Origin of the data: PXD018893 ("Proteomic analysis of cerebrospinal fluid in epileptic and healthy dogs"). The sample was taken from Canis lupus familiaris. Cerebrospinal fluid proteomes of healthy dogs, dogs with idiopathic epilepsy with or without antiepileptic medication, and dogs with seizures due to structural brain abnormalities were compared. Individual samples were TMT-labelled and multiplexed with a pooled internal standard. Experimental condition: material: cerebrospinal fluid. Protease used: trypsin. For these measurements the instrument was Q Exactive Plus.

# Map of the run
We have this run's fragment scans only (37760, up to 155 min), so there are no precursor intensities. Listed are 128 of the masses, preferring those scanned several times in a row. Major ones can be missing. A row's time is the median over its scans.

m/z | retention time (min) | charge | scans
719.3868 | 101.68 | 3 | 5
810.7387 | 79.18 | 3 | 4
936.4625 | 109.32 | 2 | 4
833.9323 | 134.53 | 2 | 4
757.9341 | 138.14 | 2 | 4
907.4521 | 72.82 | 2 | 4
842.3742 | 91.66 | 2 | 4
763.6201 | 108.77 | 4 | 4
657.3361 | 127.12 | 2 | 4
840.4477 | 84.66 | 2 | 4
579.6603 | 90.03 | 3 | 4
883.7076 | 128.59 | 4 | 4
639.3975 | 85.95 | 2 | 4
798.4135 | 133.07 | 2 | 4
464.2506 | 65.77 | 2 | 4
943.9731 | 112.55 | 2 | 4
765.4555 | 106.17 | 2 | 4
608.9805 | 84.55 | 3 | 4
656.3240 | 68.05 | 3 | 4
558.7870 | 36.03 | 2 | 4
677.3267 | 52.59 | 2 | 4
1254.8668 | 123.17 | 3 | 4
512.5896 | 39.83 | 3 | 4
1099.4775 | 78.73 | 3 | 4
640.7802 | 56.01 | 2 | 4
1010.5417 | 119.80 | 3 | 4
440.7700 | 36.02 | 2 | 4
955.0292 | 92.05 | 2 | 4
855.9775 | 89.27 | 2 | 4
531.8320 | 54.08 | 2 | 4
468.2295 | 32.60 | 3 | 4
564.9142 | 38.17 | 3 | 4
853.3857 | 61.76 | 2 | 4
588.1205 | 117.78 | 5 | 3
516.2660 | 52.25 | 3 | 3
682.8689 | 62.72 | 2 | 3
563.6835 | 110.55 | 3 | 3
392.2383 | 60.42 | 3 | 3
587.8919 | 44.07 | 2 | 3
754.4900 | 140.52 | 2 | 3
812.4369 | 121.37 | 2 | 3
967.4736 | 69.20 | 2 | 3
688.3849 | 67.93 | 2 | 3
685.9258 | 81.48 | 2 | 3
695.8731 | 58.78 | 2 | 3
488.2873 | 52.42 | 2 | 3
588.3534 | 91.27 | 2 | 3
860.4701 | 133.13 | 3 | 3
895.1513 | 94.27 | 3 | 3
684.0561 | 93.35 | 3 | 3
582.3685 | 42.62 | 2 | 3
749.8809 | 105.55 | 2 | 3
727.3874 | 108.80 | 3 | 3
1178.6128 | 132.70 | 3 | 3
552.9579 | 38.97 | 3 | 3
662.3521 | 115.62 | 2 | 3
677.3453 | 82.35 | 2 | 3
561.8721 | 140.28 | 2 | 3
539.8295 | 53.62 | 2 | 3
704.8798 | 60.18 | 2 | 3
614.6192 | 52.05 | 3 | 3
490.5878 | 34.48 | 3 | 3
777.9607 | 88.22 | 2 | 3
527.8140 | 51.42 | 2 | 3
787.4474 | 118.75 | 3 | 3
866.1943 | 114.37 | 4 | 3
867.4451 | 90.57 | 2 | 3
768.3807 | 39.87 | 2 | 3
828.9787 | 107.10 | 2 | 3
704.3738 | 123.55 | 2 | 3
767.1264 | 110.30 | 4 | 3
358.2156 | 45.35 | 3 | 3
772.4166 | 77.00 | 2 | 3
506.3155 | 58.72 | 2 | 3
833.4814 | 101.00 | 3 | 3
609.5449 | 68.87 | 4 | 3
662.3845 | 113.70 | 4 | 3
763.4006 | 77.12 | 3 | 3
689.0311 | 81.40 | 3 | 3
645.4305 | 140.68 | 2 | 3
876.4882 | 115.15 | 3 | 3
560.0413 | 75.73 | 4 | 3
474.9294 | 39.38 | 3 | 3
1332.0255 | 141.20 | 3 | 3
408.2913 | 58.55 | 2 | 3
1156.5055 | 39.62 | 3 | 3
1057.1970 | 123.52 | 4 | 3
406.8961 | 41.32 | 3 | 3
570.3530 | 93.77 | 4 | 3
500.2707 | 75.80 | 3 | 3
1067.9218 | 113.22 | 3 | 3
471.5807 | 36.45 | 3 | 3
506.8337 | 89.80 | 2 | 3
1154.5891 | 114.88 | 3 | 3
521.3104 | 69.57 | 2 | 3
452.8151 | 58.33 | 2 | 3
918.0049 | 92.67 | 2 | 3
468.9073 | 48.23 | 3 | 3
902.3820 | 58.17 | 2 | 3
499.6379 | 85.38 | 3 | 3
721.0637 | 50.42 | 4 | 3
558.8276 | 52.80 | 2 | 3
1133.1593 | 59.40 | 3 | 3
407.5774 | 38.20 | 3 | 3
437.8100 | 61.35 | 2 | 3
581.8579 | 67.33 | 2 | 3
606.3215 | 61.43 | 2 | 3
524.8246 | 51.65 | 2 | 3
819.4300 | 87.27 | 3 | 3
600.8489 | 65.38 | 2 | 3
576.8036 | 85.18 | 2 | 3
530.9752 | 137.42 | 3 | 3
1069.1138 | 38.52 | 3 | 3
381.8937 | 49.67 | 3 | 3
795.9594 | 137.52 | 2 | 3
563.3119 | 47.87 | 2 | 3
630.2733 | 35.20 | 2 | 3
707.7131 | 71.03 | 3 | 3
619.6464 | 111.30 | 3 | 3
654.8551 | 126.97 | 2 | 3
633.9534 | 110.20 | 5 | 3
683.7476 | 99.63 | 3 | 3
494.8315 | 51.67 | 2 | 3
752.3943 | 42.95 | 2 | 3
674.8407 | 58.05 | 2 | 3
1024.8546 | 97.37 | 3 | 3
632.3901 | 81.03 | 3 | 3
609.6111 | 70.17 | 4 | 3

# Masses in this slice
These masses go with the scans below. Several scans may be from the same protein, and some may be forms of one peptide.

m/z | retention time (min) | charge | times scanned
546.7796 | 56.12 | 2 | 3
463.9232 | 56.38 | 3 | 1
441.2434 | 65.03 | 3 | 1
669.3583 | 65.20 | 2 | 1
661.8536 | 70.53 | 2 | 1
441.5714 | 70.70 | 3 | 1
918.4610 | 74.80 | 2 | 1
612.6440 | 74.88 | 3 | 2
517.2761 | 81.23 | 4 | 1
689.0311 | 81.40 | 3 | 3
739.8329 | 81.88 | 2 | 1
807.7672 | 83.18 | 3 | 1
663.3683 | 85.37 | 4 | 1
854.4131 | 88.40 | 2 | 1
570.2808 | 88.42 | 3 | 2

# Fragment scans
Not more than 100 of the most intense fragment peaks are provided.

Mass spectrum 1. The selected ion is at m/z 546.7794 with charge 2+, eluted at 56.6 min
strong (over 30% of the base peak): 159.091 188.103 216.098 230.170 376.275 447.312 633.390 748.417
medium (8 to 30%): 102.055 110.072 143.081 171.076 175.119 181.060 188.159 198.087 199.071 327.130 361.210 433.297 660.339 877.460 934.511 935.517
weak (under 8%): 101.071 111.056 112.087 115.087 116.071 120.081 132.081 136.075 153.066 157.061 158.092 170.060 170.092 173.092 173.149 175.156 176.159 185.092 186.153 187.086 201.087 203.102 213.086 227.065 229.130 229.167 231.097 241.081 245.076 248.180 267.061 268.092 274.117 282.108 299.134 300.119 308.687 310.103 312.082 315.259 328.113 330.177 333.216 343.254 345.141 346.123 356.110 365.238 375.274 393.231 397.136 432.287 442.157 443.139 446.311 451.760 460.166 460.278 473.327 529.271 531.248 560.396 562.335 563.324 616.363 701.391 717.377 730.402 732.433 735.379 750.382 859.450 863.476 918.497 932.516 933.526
Peak annotations:
imm(E): 102.055
imm(W): 159.091
a2: 188.103
b2-H2O: 198.087
b2-NH3: 199.071
internal TE-CO: 203.102
internal TE-H2O: 213.086
b2: 216.098
internal ED-H2O: 227.065
cleaved tag: 230.170
internal TE: 231.097
internal ED: 245.076
b3-H2O: 327.130
b3-NH3: 328.113
b3: 345.141
internal TED: 346.123
y1: 376.275
b4-H2O: 442.157
b4-NH3: 443.139
y2: 447.312
b4: 460.166
y3-NH3: 616.363
y3: 633.390
y4-H2O: 730.402
y4: 748.417
y5-H2O: 859.450
y5: 877.460
Likeliest peptide: NTEDWAK[TMT6plex]
Confidence: 0.98

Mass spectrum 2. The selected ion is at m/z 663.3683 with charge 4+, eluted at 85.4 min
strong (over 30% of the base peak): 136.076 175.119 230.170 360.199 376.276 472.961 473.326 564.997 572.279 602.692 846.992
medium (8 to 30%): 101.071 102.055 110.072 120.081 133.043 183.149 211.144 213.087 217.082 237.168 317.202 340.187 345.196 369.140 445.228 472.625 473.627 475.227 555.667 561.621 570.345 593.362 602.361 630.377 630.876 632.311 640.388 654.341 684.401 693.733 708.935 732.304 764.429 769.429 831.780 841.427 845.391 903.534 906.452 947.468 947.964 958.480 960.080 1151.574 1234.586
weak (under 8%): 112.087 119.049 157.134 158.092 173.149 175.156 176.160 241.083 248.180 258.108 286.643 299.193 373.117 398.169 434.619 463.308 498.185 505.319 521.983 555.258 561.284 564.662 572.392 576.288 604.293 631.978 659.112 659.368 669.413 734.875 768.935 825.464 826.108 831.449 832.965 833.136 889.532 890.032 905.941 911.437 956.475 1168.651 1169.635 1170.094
Peak annotations:
imm(Q): 101.071
imm(E): 102.055
imm(R-NH3): 112.087
imm(F): 120.081
imm(C(cam)): 133.043
y1-NH3: 158.092
y1: 175.119
internal PD: 213.087
cleaved tag: 230.170
y5++: 286.643
a1: 317.202
b1: 345.196
y3: 360.199
internal C[Carbamidomethyl]PD: 373.117
internal PDGQ: 398.169
b5+++: 434.619
b6+++: 472.961
y4: 475.227
b7+++: 521.983
y5-NH3: 555.258
b8+++: 564.997
y5: 572.279
b9+++: 602.692
b10+++: 640.388
precursor-NH3++++: 659.112
precursor-NH3++++ isotope: 659.368
b11+++: 693.733
b6++: 708.935
y6: 732.304
b13+++: 764.429
y15+++: 769.429
b15+++: 826.108
y7: 845.391
b8++: 846.992
b9++: 903.534
y8: 958.480
b10++: 960.080
y10: 1234.586
Likeliest peptide: [TMT6plex]-DLK[TMT6plex]K[TMT6plex]EDFELLC[Carbamidomethyl]PDGQR
Confidence: 0.99

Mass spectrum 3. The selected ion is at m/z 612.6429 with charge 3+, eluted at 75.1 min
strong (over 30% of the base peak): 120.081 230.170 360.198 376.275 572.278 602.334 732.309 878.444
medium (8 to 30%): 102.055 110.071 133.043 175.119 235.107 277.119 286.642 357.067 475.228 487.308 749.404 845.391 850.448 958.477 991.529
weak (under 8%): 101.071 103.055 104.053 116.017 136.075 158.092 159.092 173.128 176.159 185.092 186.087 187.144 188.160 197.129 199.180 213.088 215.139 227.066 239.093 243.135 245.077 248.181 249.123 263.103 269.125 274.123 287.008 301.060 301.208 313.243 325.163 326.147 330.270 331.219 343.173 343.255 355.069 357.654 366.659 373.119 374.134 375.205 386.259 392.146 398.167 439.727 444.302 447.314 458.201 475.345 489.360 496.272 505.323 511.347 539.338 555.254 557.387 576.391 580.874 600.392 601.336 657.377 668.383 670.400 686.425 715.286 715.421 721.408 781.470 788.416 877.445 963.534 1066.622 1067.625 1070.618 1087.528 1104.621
Compared with scan 2, the neutral mass is about 814.54 Da lighter. Shared peaks include scan 2's y1, y3, y4, y5, y5++, y6, y7 and y8. Moved by the same mass, divided by the ion's charge: that scan's b8++ to 439.727 (b5++ here), b9++ to 496.272 (b6++ here).
Peak annotations:
imm(Q): 101.071
imm(E): 102.055
imm(F): 120.081
imm(C(cam)): 133.043
y1-NH3: 158.092
y1: 175.119
internal PD-CO: 185.092
internal GQ: 186.087
internal PD: 213.088
internal EL-CO: 215.139
internal ED-H2O: 227.066
cleaved tag: 230.170
internal DF-CO: 235.107
internal EL: 243.135
internal ED: 245.077
internal FE-CO: 249.123
internal DF: 263.103
internal LC[Carbamidomethyl]: 274.123
internal FE: 277.119
y5++: 286.642
a1: 330.270
y3-NH3: 343.173
y6-H2O++: 357.654
y3: 360.198
y6++: 366.659
internal C[Carbamidomethyl]PD: 373.119
internal EDF-H2O: 374.134
b4++: 375.205
internal EDF: 392.146
internal PDGQ: 398.167
b5++: 439.727
y4-NH3: 458.201
y4: 475.228
b2: 487.308
b6++: 496.272
y5-NH3: 555.254
y5: 572.278
b3: 602.334
y6-NH3: 715.286
a4: 721.408
y6: 732.309
b4: 749.404
y7: 845.391
a5: 850.448
b5: 878.444
y8: 958.477
a6: 963.534
b6: 991.529
y9: 1087.528
b7: 1104.621
Likeliest peptide: K[TMT6plex]EDFELLC[Carbamidomethyl]PDGQR
Confidence: 0.98

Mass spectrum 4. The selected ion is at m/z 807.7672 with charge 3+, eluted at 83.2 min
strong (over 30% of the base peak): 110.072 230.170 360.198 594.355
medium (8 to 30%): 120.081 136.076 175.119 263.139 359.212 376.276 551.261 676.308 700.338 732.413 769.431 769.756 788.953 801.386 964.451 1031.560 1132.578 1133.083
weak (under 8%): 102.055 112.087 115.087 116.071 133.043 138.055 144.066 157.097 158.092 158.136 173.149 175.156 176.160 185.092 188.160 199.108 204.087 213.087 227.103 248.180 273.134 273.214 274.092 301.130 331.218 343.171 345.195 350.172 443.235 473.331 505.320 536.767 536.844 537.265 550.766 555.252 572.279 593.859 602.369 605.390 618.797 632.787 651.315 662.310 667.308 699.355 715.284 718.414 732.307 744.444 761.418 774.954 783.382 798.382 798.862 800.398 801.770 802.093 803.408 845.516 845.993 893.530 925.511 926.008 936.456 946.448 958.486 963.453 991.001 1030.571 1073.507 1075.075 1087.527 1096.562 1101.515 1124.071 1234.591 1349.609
Relative to scan 2, the neutral mass is about 229.16 Da lighter. Recurring here: that scan's y1, y3, y5, y6, y8 and y10. Shifted by that mass, divided by the ion's charge: that scan's b6++ to 594.355, b8++ to 732.413, b9++ to 788.953.
Peak annotations:
imm(E): 102.055
imm(R-NH3): 112.087
imm(F): 120.081
imm(C(cam)): 133.043
y1-NH3: 158.092
y1: 175.119
cleaved tag: 230.170
y3-NH3: 343.171
y3: 360.198
b5++: 536.844
y5-NH3: 555.252
y5: 572.279
b6++: 594.355
y6-NH3: 715.284
y6: 732.307
b8++: 732.413
b9++: 788.953
precursor-H2O+++: 801.770
precursor-NH3+++: 802.093
b11++: 925.511
b11++ isotope: 926.008
y8: 958.486
b13++: 1031.560
y9: 1087.527
b15++: 1124.071
y10: 1234.591
y11: 1349.609
Likeliest peptide: DLK[TMT6plex]K[TMT6plex]EDFELLC[Carbamidomethyl]PDGQR
Confidence: 0.99

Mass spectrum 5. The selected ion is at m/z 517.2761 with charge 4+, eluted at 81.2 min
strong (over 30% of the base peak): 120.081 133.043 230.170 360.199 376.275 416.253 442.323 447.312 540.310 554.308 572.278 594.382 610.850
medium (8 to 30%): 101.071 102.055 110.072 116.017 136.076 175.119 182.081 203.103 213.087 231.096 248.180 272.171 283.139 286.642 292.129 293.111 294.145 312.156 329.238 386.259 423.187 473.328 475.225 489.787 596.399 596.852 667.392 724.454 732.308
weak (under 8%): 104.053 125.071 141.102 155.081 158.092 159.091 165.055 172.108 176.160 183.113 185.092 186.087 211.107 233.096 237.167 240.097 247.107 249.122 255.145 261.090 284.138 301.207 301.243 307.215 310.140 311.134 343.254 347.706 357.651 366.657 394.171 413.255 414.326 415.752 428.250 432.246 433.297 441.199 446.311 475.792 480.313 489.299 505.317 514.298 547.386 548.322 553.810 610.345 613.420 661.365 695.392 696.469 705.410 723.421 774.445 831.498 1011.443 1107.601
Peak annotations:
imm(Q): 101.071
imm(E): 102.055
imm(F): 120.081
imm(C(cam)): 133.043
y1-NH3: 158.092
y1: 175.119
cleaved tag: 230.170
y5++: 286.642
y6-H2O++: 357.651
y3: 360.199
y6++: 366.657
b3++: 416.253
y4: 475.225
b4++: 489.787
b5++: 554.308
y5: 572.278
b6++: 610.850
b7++: 667.392
y6: 732.308
b3: 831.498
b5: 1107.601
Likeliest peptide: [TMT6plex]-K[TMT6plex]EDFELLC[Carbamidomethyl]PDGQR selected as M+1
Confidence: 0.99

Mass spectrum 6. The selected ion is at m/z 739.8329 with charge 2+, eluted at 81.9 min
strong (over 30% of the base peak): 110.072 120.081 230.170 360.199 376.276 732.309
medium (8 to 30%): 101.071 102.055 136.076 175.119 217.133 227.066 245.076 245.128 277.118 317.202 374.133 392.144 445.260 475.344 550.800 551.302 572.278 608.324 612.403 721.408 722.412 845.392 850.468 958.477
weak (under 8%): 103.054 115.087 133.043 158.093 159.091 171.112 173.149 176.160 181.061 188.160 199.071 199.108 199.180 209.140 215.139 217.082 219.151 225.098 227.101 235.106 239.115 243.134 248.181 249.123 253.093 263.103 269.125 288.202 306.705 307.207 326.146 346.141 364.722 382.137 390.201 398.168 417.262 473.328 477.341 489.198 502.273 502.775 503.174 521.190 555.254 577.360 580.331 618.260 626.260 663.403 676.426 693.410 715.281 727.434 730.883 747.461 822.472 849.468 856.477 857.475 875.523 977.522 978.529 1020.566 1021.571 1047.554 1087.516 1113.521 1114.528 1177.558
Against scan 3, this peptide measures about 357.26 Da lighter. The peaks in common include scan 3's y1, y3, y5, y6, y7, y8 and y9. Moved by the same mass: that scan's b3 to 245.076 (b2 here), b4 to 392.144 (b3 here), b5 to 521.190 (b4 here).
Peak annotations:
imm(Q): 101.071
a1: 102.055
imm(F): 120.081
imm(C(cam)): 133.043
y1-NH3: 158.093
y1: 175.119
a2: 217.082
b2-H2O: 227.066
b2: 245.076
y3: 360.199
b3-H2O: 374.133
internal FEL: 390.201
b3: 392.144
internal PDGQ: 398.168
b4-H2O: 503.174
b4: 521.190
y5-NH3: 555.254
y5: 572.278
y6-NH3: 715.281
y6: 732.309
y7: 845.392
y8: 958.477
y9: 1087.516
Likeliest peptide: EDFELLC[Carbamidomethyl]PDGQR
Confidence: 0.99

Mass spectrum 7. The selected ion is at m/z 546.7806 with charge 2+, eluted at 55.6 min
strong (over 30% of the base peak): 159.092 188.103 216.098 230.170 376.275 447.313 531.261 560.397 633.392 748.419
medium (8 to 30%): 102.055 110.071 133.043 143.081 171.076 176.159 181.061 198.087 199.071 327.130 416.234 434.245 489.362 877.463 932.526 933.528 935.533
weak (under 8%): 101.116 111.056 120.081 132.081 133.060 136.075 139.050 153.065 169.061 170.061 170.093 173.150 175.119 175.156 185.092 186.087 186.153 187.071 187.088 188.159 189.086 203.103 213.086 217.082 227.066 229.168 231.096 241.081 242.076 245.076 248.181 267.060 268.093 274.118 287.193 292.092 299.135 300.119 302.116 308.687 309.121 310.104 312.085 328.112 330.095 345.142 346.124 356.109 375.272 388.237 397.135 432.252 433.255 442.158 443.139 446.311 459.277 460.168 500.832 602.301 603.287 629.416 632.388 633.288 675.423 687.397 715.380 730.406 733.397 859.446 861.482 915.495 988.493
Same precursor as scan 1. Shared peaks include scan 1's b2, b3, b4, y1, y2, y3, y4 and y5.
Peak annotations:
imm(E): 102.055
imm(W): 159.092
a2: 188.103
b2-H2O: 198.087
b2-NH3: 199.071
internal TE-CO: 203.103
internal TE-H2O: 213.086
b2: 216.098
internal ED-CO: 217.082
internal ED-H2O: 227.066
cleaved tag: 230.170
internal TE: 231.096
internal ED: 245.076
internal DW-CO: 274.118
internal DW: 302.116
b3-H2O: 327.130
b3-NH3: 328.112
b3: 345.142
internal TED: 346.124
y1: 376.275
b4-H2O: 442.158
b4-NH3: 443.139
y2: 447.313
b4: 460.168
y3: 633.392
y4-H2O: 730.406
y4: 748.419
y5-H2O: 859.446
y5: 877.463
Likeliest peptide: NTEDWAK[TMT6plex]
Confidence: 0.98

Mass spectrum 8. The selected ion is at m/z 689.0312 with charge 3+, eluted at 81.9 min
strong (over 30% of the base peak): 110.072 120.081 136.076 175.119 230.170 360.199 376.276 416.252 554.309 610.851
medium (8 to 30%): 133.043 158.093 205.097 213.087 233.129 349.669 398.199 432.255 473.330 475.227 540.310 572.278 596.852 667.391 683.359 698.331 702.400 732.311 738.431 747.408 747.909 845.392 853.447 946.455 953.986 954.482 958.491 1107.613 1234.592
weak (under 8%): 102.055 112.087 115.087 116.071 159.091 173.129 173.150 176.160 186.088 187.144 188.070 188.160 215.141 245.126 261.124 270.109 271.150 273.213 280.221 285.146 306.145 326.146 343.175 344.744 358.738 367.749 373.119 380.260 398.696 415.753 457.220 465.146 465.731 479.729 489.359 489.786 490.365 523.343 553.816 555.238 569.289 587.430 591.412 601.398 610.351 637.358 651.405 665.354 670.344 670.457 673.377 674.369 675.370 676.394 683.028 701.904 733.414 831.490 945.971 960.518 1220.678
Compared with scan 3, this peptide measures about 229.16 Da heavier. The peaks in common include that scan's y1, y3, y4, y5, y6 and y7. Shifted by that mass, divided by the ion's charge: that scan's b3 to 831.490, b4++ to 489.786, b5 to 1107.613, b5++ to 554.309, b6 to 1220.678.
Peak annotations:
imm(E): 102.055
imm(R-NH3): 112.087
imm(F): 120.081
imm(C(cam)): 133.043
y1-NH3: 158.093
y1: 175.119
internal GQ: 186.088
internal PD: 213.087
cleaved tag: 230.170
internal PDG: 270.109
y3-NH3: 343.175
b2++: 358.738
y3: 360.199
internal C[Carbamidomethyl]PD: 373.119
b3++: 416.252
y4-H2O: 457.220
y4: 475.227
b4++: 489.786
b5++: 554.309
y5: 572.278
b1: 587.430
b6++: 610.851
b7++: 667.391
precursor-H2O+++: 683.028
precursor-NH3+++: 683.359
y6: 732.311
b8++: 747.408
b8++ isotope: 747.909
b3: 831.490
y7: 845.392
b10++: 853.447
b5: 1107.613
b6: 1220.678
y10: 1234.592
Likeliest peptide: [TMT6plex]-K[TMT6plex]EDFELLC[Carbamidomethyl]PDGQR
Confidence: 0.99

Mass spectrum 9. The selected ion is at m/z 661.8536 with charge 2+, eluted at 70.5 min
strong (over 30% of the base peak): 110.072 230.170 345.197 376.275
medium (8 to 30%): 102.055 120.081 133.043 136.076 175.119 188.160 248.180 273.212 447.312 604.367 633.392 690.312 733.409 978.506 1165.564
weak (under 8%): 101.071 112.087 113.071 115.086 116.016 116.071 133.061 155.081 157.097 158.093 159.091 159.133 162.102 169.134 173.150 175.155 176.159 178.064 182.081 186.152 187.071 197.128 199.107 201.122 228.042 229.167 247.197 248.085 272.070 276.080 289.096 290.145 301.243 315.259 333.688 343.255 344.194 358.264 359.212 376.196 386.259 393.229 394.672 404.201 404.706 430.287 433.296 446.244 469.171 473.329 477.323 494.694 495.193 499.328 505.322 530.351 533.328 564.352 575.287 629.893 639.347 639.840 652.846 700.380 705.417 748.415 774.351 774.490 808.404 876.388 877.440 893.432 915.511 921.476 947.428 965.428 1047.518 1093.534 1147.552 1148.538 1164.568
Against scan 7, this peptide measures about 230.15 Da heavier. The peaks in common include scan 7's y1, y2, y3 and y4. Moved by the same mass: scan 7's b2 to 446.244, b3 to 575.287, b4 to 690.312.
Peak annotations:
imm(E): 102.055
imm(W): 159.091
cleaved tag: 230.170
b1: 345.197
y1-H2O: 358.264
y1: 376.275
y2-NH3: 430.287
b2: 446.244
y2: 447.312
b3: 575.287
y3: 633.392
precursor-H2O++: 652.846
b4: 690.312
y4: 748.415
b5: 876.388
b6: 947.428
y6: 978.506
Likeliest peptide: [TMT6plex]-N[Deamidated]TEDWAK[TMT6plex]
Confidence: 0.99

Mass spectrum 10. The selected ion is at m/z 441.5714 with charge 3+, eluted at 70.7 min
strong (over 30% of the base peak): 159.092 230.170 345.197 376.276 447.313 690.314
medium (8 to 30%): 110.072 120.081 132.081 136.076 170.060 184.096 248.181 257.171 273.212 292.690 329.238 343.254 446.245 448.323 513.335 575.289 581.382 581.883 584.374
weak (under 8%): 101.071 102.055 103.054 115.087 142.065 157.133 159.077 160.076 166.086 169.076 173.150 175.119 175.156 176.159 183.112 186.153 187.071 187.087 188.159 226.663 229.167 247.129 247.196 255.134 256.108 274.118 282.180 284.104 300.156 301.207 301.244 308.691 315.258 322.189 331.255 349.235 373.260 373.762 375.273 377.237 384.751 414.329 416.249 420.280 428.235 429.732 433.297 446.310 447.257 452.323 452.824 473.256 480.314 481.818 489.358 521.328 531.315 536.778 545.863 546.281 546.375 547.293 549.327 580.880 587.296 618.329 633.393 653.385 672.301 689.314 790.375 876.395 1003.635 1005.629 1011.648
The same neutral mass as scan 9, in a different charge state and at about the same time. Recurring here: scan 9's b1, b2, b3, b4, b5, y1, y2 and y3.
Peak annotations:
imm(E): 102.055
imm(W): 159.092
cleaved tag: 230.170
b1: 345.197
y1: 376.276
b2-H2O: 428.235
b2: 446.245
y2: 447.313
a3: 547.293
b3: 575.289
y3: 633.393
b4-H2O: 672.301
b4: 690.314
b5: 876.395
Likeliest peptide: [TMT6plex]-N[Deamidated]TEDWAK[TMT6plex]
Confidence: 0.99

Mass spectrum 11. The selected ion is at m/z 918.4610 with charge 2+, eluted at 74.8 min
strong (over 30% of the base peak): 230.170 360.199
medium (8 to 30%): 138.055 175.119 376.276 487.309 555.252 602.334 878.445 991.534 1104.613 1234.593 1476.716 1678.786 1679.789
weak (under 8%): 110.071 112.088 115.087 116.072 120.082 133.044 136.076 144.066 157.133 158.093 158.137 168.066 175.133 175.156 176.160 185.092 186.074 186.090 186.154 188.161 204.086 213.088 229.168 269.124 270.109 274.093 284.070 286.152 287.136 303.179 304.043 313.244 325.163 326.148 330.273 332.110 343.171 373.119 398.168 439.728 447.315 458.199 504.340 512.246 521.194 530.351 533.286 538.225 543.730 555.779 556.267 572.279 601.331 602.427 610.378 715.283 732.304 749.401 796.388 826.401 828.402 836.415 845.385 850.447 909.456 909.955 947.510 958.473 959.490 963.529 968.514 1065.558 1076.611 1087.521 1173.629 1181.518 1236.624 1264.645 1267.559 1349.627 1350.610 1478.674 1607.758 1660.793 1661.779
Same neutral mass as scan 3, at another charge and at about the same time. A modification may sit on another residue here, which would move the fragments between the two sites. The peaks in common include scan 3's b7, y1, y3, y5, y6, y7, y8 and y9.
Peak annotations:
imm(R-NH3): 112.088
imm(F): 120.082
imm(C(cam)): 133.044
y1-NH3: 158.093
y1: 175.119
internal PD-CO: 185.092
internal PD: 213.088
cleaved tag: 230.170
internal PDG: 270.109
y2-NH3: 286.152
y2: 303.179
a1: 330.273
y3-NH3: 343.171
y3: 360.199
internal C[Carbamidomethyl]PD: 373.119
internal PDGQ: 398.168
y4-NH3: 458.199
b2: 487.309
y5-NH3: 555.252
y5: 572.279
b3: 602.334
y6-NH3: 715.283
y6: 732.304
b4: 749.401
y7: 845.385
a5: 850.447
b5: 878.445
precursor-H2O++: 909.456
precursor-NH3++: 909.955
y8: 958.473
a6: 963.529
b6: 991.534
y9: 1087.521
b7: 1104.613
y10: 1234.593
b8: 1264.645
y11: 1349.627
b10: 1476.716
y12: 1478.674
b12: 1661.779
Likeliest peptide: [TMT6plex]-KEDFELLC[Carbamidomethyl]PDGQR
Confidence: 0.70
Other contenders: K[TMT6plex]EDFELLC[Carbamidomethyl]PDGQR, probability 0.30
The site of the modification is ambiguous.

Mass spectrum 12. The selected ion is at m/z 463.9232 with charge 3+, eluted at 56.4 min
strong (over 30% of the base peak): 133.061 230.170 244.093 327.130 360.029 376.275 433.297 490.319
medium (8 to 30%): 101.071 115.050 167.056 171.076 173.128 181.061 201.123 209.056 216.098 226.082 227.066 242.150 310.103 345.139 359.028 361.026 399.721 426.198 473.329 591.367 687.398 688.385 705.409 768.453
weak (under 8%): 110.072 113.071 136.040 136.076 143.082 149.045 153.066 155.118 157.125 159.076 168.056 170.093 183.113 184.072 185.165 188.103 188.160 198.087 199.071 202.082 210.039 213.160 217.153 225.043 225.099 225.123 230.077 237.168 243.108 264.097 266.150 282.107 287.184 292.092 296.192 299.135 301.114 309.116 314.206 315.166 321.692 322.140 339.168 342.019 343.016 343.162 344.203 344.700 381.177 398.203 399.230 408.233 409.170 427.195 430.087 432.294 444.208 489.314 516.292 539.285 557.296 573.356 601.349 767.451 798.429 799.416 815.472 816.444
Peak annotations:
imm(Q): 101.071
internal GG: 115.050
internal TG: 159.076
internal TV-CO: 173.128
internal TV-H2O: 183.113
internal VL-CO: 185.165
internal TV: 201.123
internal VL: 213.160
a2: 216.098
y2++: 217.153
b2-H2O: 226.082
b2-NH3: 227.066
cleaved tag: 230.170
internal LQ: 242.150
internal QN: 243.108
b2: 244.093
y4-H2O++: 287.184
internal TVL: 314.206
b3-H2O: 327.130
y5-H2O++: 344.203
b3: 345.139
y1: 376.275
y6-H2O++: 408.233
b4-H2O: 426.198
y2: 433.297
b4: 444.208
y3: 490.319
b5-H2O: 539.285
b5: 557.296
y4-H2O: 573.356
y4: 591.367
y5-H2O: 687.398
y5-NH3: 688.385
y5: 705.409
y6-NH3: 816.444
Likeliest peptide: DQTVLQNTGGK[TMT6plex]
Confidence: 0.99

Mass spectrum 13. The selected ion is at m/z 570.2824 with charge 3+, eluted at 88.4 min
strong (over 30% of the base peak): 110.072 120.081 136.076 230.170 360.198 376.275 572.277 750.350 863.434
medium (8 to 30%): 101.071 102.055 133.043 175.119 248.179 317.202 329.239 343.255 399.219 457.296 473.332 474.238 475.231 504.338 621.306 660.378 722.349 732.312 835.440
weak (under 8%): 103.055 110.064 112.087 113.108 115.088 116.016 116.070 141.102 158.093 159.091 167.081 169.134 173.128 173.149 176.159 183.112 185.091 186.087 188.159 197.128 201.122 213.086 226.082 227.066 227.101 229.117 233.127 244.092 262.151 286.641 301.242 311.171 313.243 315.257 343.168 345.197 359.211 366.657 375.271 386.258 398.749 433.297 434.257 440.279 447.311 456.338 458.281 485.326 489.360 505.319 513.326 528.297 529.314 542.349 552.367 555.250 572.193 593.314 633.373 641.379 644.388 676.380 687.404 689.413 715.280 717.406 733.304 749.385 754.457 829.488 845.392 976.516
Peak annotations:
imm(Q): 101.071
imm(E): 102.055
imm(R-NH3): 112.087
imm(F): 120.081
imm(C(cam)): 133.043
y1-NH3: 158.093
y1: 175.119
cleaved tag: 230.170
y5++: 286.641
y3-NH3: 343.168
b1: 359.211
y3: 360.198
y6++: 366.657
b2: 474.238
y5-NH3: 555.250
y5: 572.277
a3: 593.314
b3: 621.306
y6-NH3: 715.280
a4: 722.349
y6: 732.312
b4: 750.350
a5: 835.440
y7: 845.392
b5: 863.434
b6: 976.516
Likeliest peptide: [TMT6plex]-EDFELLC[Carbamidomethyl]PDGQR selected as M+1
Confidence: 0.99

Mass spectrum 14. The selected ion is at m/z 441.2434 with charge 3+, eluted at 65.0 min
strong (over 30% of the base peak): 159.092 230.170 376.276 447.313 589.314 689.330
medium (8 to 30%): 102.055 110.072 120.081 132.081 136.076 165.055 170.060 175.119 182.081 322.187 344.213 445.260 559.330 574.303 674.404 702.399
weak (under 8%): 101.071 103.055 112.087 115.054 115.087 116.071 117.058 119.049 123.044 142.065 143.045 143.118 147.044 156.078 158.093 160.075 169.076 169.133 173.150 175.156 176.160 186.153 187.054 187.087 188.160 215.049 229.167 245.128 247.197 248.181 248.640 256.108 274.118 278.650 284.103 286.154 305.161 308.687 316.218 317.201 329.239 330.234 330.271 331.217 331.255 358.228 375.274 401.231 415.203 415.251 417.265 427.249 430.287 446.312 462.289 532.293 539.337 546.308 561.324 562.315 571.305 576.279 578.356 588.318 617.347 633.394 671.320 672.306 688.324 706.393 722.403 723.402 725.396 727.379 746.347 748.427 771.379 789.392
Compared with scan 7, the neutral mass is about 229.16 Da heavier. The peaks in common include scan 7's y1, y2 and y3. Moved by the same mass: that scan's b2 to 445.260, b3 to 574.303, b4 to 689.330.
Peak annotations:
imm(E): 102.055
imm(W): 159.092
cleaved tag: 230.170
y3-NH3++: 308.687
a1: 316.218
y3++: 317.201
b1: 344.213
y1: 376.276
a2: 417.265
b2-H2O: 427.249
y2-NH3: 430.287
b2: 445.260
y2: 447.313
a3: 546.308
b3: 574.303
y3: 633.394
b4-H2O: 671.320
b4-NH3: 672.306
b4: 689.330
Likeliest peptide: [TMT6plex]-NTEDWAK[TMT6plex]
Confidence: 0.98

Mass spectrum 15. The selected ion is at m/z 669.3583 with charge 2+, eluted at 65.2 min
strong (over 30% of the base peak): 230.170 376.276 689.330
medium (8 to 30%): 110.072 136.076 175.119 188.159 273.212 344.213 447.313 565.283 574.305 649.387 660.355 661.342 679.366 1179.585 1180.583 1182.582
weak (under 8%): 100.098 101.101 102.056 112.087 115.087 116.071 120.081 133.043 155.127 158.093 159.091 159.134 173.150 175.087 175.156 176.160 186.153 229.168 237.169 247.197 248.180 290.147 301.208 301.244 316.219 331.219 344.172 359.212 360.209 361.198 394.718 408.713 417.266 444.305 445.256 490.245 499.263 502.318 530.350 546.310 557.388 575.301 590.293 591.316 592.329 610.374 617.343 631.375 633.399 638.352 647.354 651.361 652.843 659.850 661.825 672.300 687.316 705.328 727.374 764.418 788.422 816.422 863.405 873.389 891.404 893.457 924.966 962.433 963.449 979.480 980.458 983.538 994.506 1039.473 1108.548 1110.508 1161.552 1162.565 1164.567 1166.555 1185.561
Compared with scan 14, this peptide measures about 15.99 Da heavier. Recurring here: that scan's b1, b2, b3, b4, y1 and y2. Shifted by that mass: scan 14's y3 to 649.387.
Peak annotations:
imm(E): 102.056
imm(W): 159.091
cleaved tag: 230.170
a1: 316.219
b1: 344.213
y1: 376.276
a2: 417.266
b2: 445.256
y2: 447.313
a3: 546.310
b3: 574.305
y3-H2O: 631.375
y3: 649.387
precursor-H2O++: 660.355
b4-NH3: 672.300
b4: 689.330
y4: 764.418
a5: 863.405
b5-H2O: 873.389
b5: 891.404
y5: 893.457
b6: 962.433
y6: 994.506
Likeliest peptide: [TMT6plex]-NTEDW[Oxidation]AK[TMT6plex]
Confidence: 0.75

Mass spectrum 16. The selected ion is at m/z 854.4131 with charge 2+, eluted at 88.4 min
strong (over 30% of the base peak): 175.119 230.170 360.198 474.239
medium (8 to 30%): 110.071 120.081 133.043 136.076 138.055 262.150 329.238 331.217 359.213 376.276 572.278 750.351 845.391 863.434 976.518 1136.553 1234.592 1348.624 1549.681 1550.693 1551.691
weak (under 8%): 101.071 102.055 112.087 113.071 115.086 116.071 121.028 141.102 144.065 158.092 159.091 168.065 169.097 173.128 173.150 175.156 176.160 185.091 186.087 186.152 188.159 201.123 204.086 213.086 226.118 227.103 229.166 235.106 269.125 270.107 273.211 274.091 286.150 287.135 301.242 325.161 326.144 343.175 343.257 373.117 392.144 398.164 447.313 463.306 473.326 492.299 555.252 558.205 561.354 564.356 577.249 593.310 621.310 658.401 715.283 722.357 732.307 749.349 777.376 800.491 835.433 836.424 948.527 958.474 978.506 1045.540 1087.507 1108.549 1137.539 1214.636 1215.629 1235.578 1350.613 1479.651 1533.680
Relative to scan 6, this peptide measures about 229.16 Da heavier. The peaks in common include scan 6's y1, y3, y5, y6, y7, y8 and y9. Shifted by that mass: that scan's b2 to 474.239, b3 to 621.310, b4 to 750.351.
Peak annotations:
imm(Q): 101.071
imm(E): 102.055
imm(R-NH3): 112.087
imm(F): 120.081
imm(C(cam)): 133.043
y1-NH3: 158.092
y1: 175.119
internal PD-CO: 185.091
internal GQ: 186.087
internal PD: 213.086
cleaved tag: 230.170
internal PDG: 270.107
y2-NH3: 286.150
a1: 331.217
y3-NH3: 343.175
b1: 359.213
y3: 360.198
internal C[Carbamidomethyl]PD: 373.117
internal DFE: 392.144
internal PDGQ: 398.164
b2: 474.239
y5-NH3: 555.252
y5: 572.278
a3: 593.310
b3: 621.310
y6-NH3: 715.283
a4: 722.357
y6: 732.307
b4: 750.351
y7: 845.391
b5: 863.434
a6: 948.527
y8: 958.474
b6: 976.518
y9: 1087.507
a7: 1108.549
b7: 1136.553
y10: 1234.592
b9: 1348.624
Likeliest peptide: [TMT6plex]-EDFELLC[Carbamidomethyl]PDGQR
Confidence: 0.99

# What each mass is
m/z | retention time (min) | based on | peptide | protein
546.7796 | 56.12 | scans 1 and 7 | NTEDWAK[TMT6plex] | INHCA
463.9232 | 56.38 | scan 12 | DQTVLQNTGGK[TMT6plex] | INHCA
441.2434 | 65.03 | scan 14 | [TMT6plex]-NTEDWAK[TMT6plex] | INHCA
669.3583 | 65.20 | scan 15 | [TMT6plex]-NTEDW[Oxidation]AK[TMT6plex] (uncertain) | INHCA, if the peptide is right
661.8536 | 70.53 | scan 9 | [TMT6plex]-N[Deamidated]TEDWAK[TMT6plex] | INHCA
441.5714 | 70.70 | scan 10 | [TMT6plex]-N[Deamidated]TEDWAK[TMT6plex] | INHCA
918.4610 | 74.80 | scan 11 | [TMT6plex]-KEDFELLC[Carbamidomethyl]PDGQR (site uncertain) | INHCA
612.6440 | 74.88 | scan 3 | K[TMT6plex]EDFELLC[Carbamidomethyl]PDGQR | INHCA
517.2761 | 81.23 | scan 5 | [TMT6plex]-K[TMT6plex]EDFELLC[Carbamidomethyl]PDGQR selected as M+1 | INHCA
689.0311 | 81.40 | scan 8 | [TMT6plex]-K[TMT6plex]EDFELLC[Carbamidomethyl]PDGQR | INHCA
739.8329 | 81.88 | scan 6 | EDFELLC[Carbamidomethyl]PDGQR | INHCA
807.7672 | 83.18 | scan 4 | DLK[TMT6plex]K[TMT6plex]EDFELLC[Carbamidomethyl]PDGQR | INHCA
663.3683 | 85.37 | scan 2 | [TMT6plex]-DLK[TMT6plex]K[TMT6plex]EDFELLC[Carbamidomethyl]PDGQR | INHCA
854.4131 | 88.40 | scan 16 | [TMT6plex]-EDFELLC[Carbamidomethyl]PDGQR | INHCA
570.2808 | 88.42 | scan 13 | [TMT6plex]-EDFELLC[Carbamidomethyl]PDGQR selected as M+1 | INHCA

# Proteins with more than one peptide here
- Scans 1, 2, 3, 4, 5, 6, 7, 8, 9, 10, 11, 12, 13, 14 and 16: 5 peptides of Serotransferrin (INHCA, A0A8C0TKF4). These scans cover residues 612-645 of its 756 residues. Scan 15 may belong here too.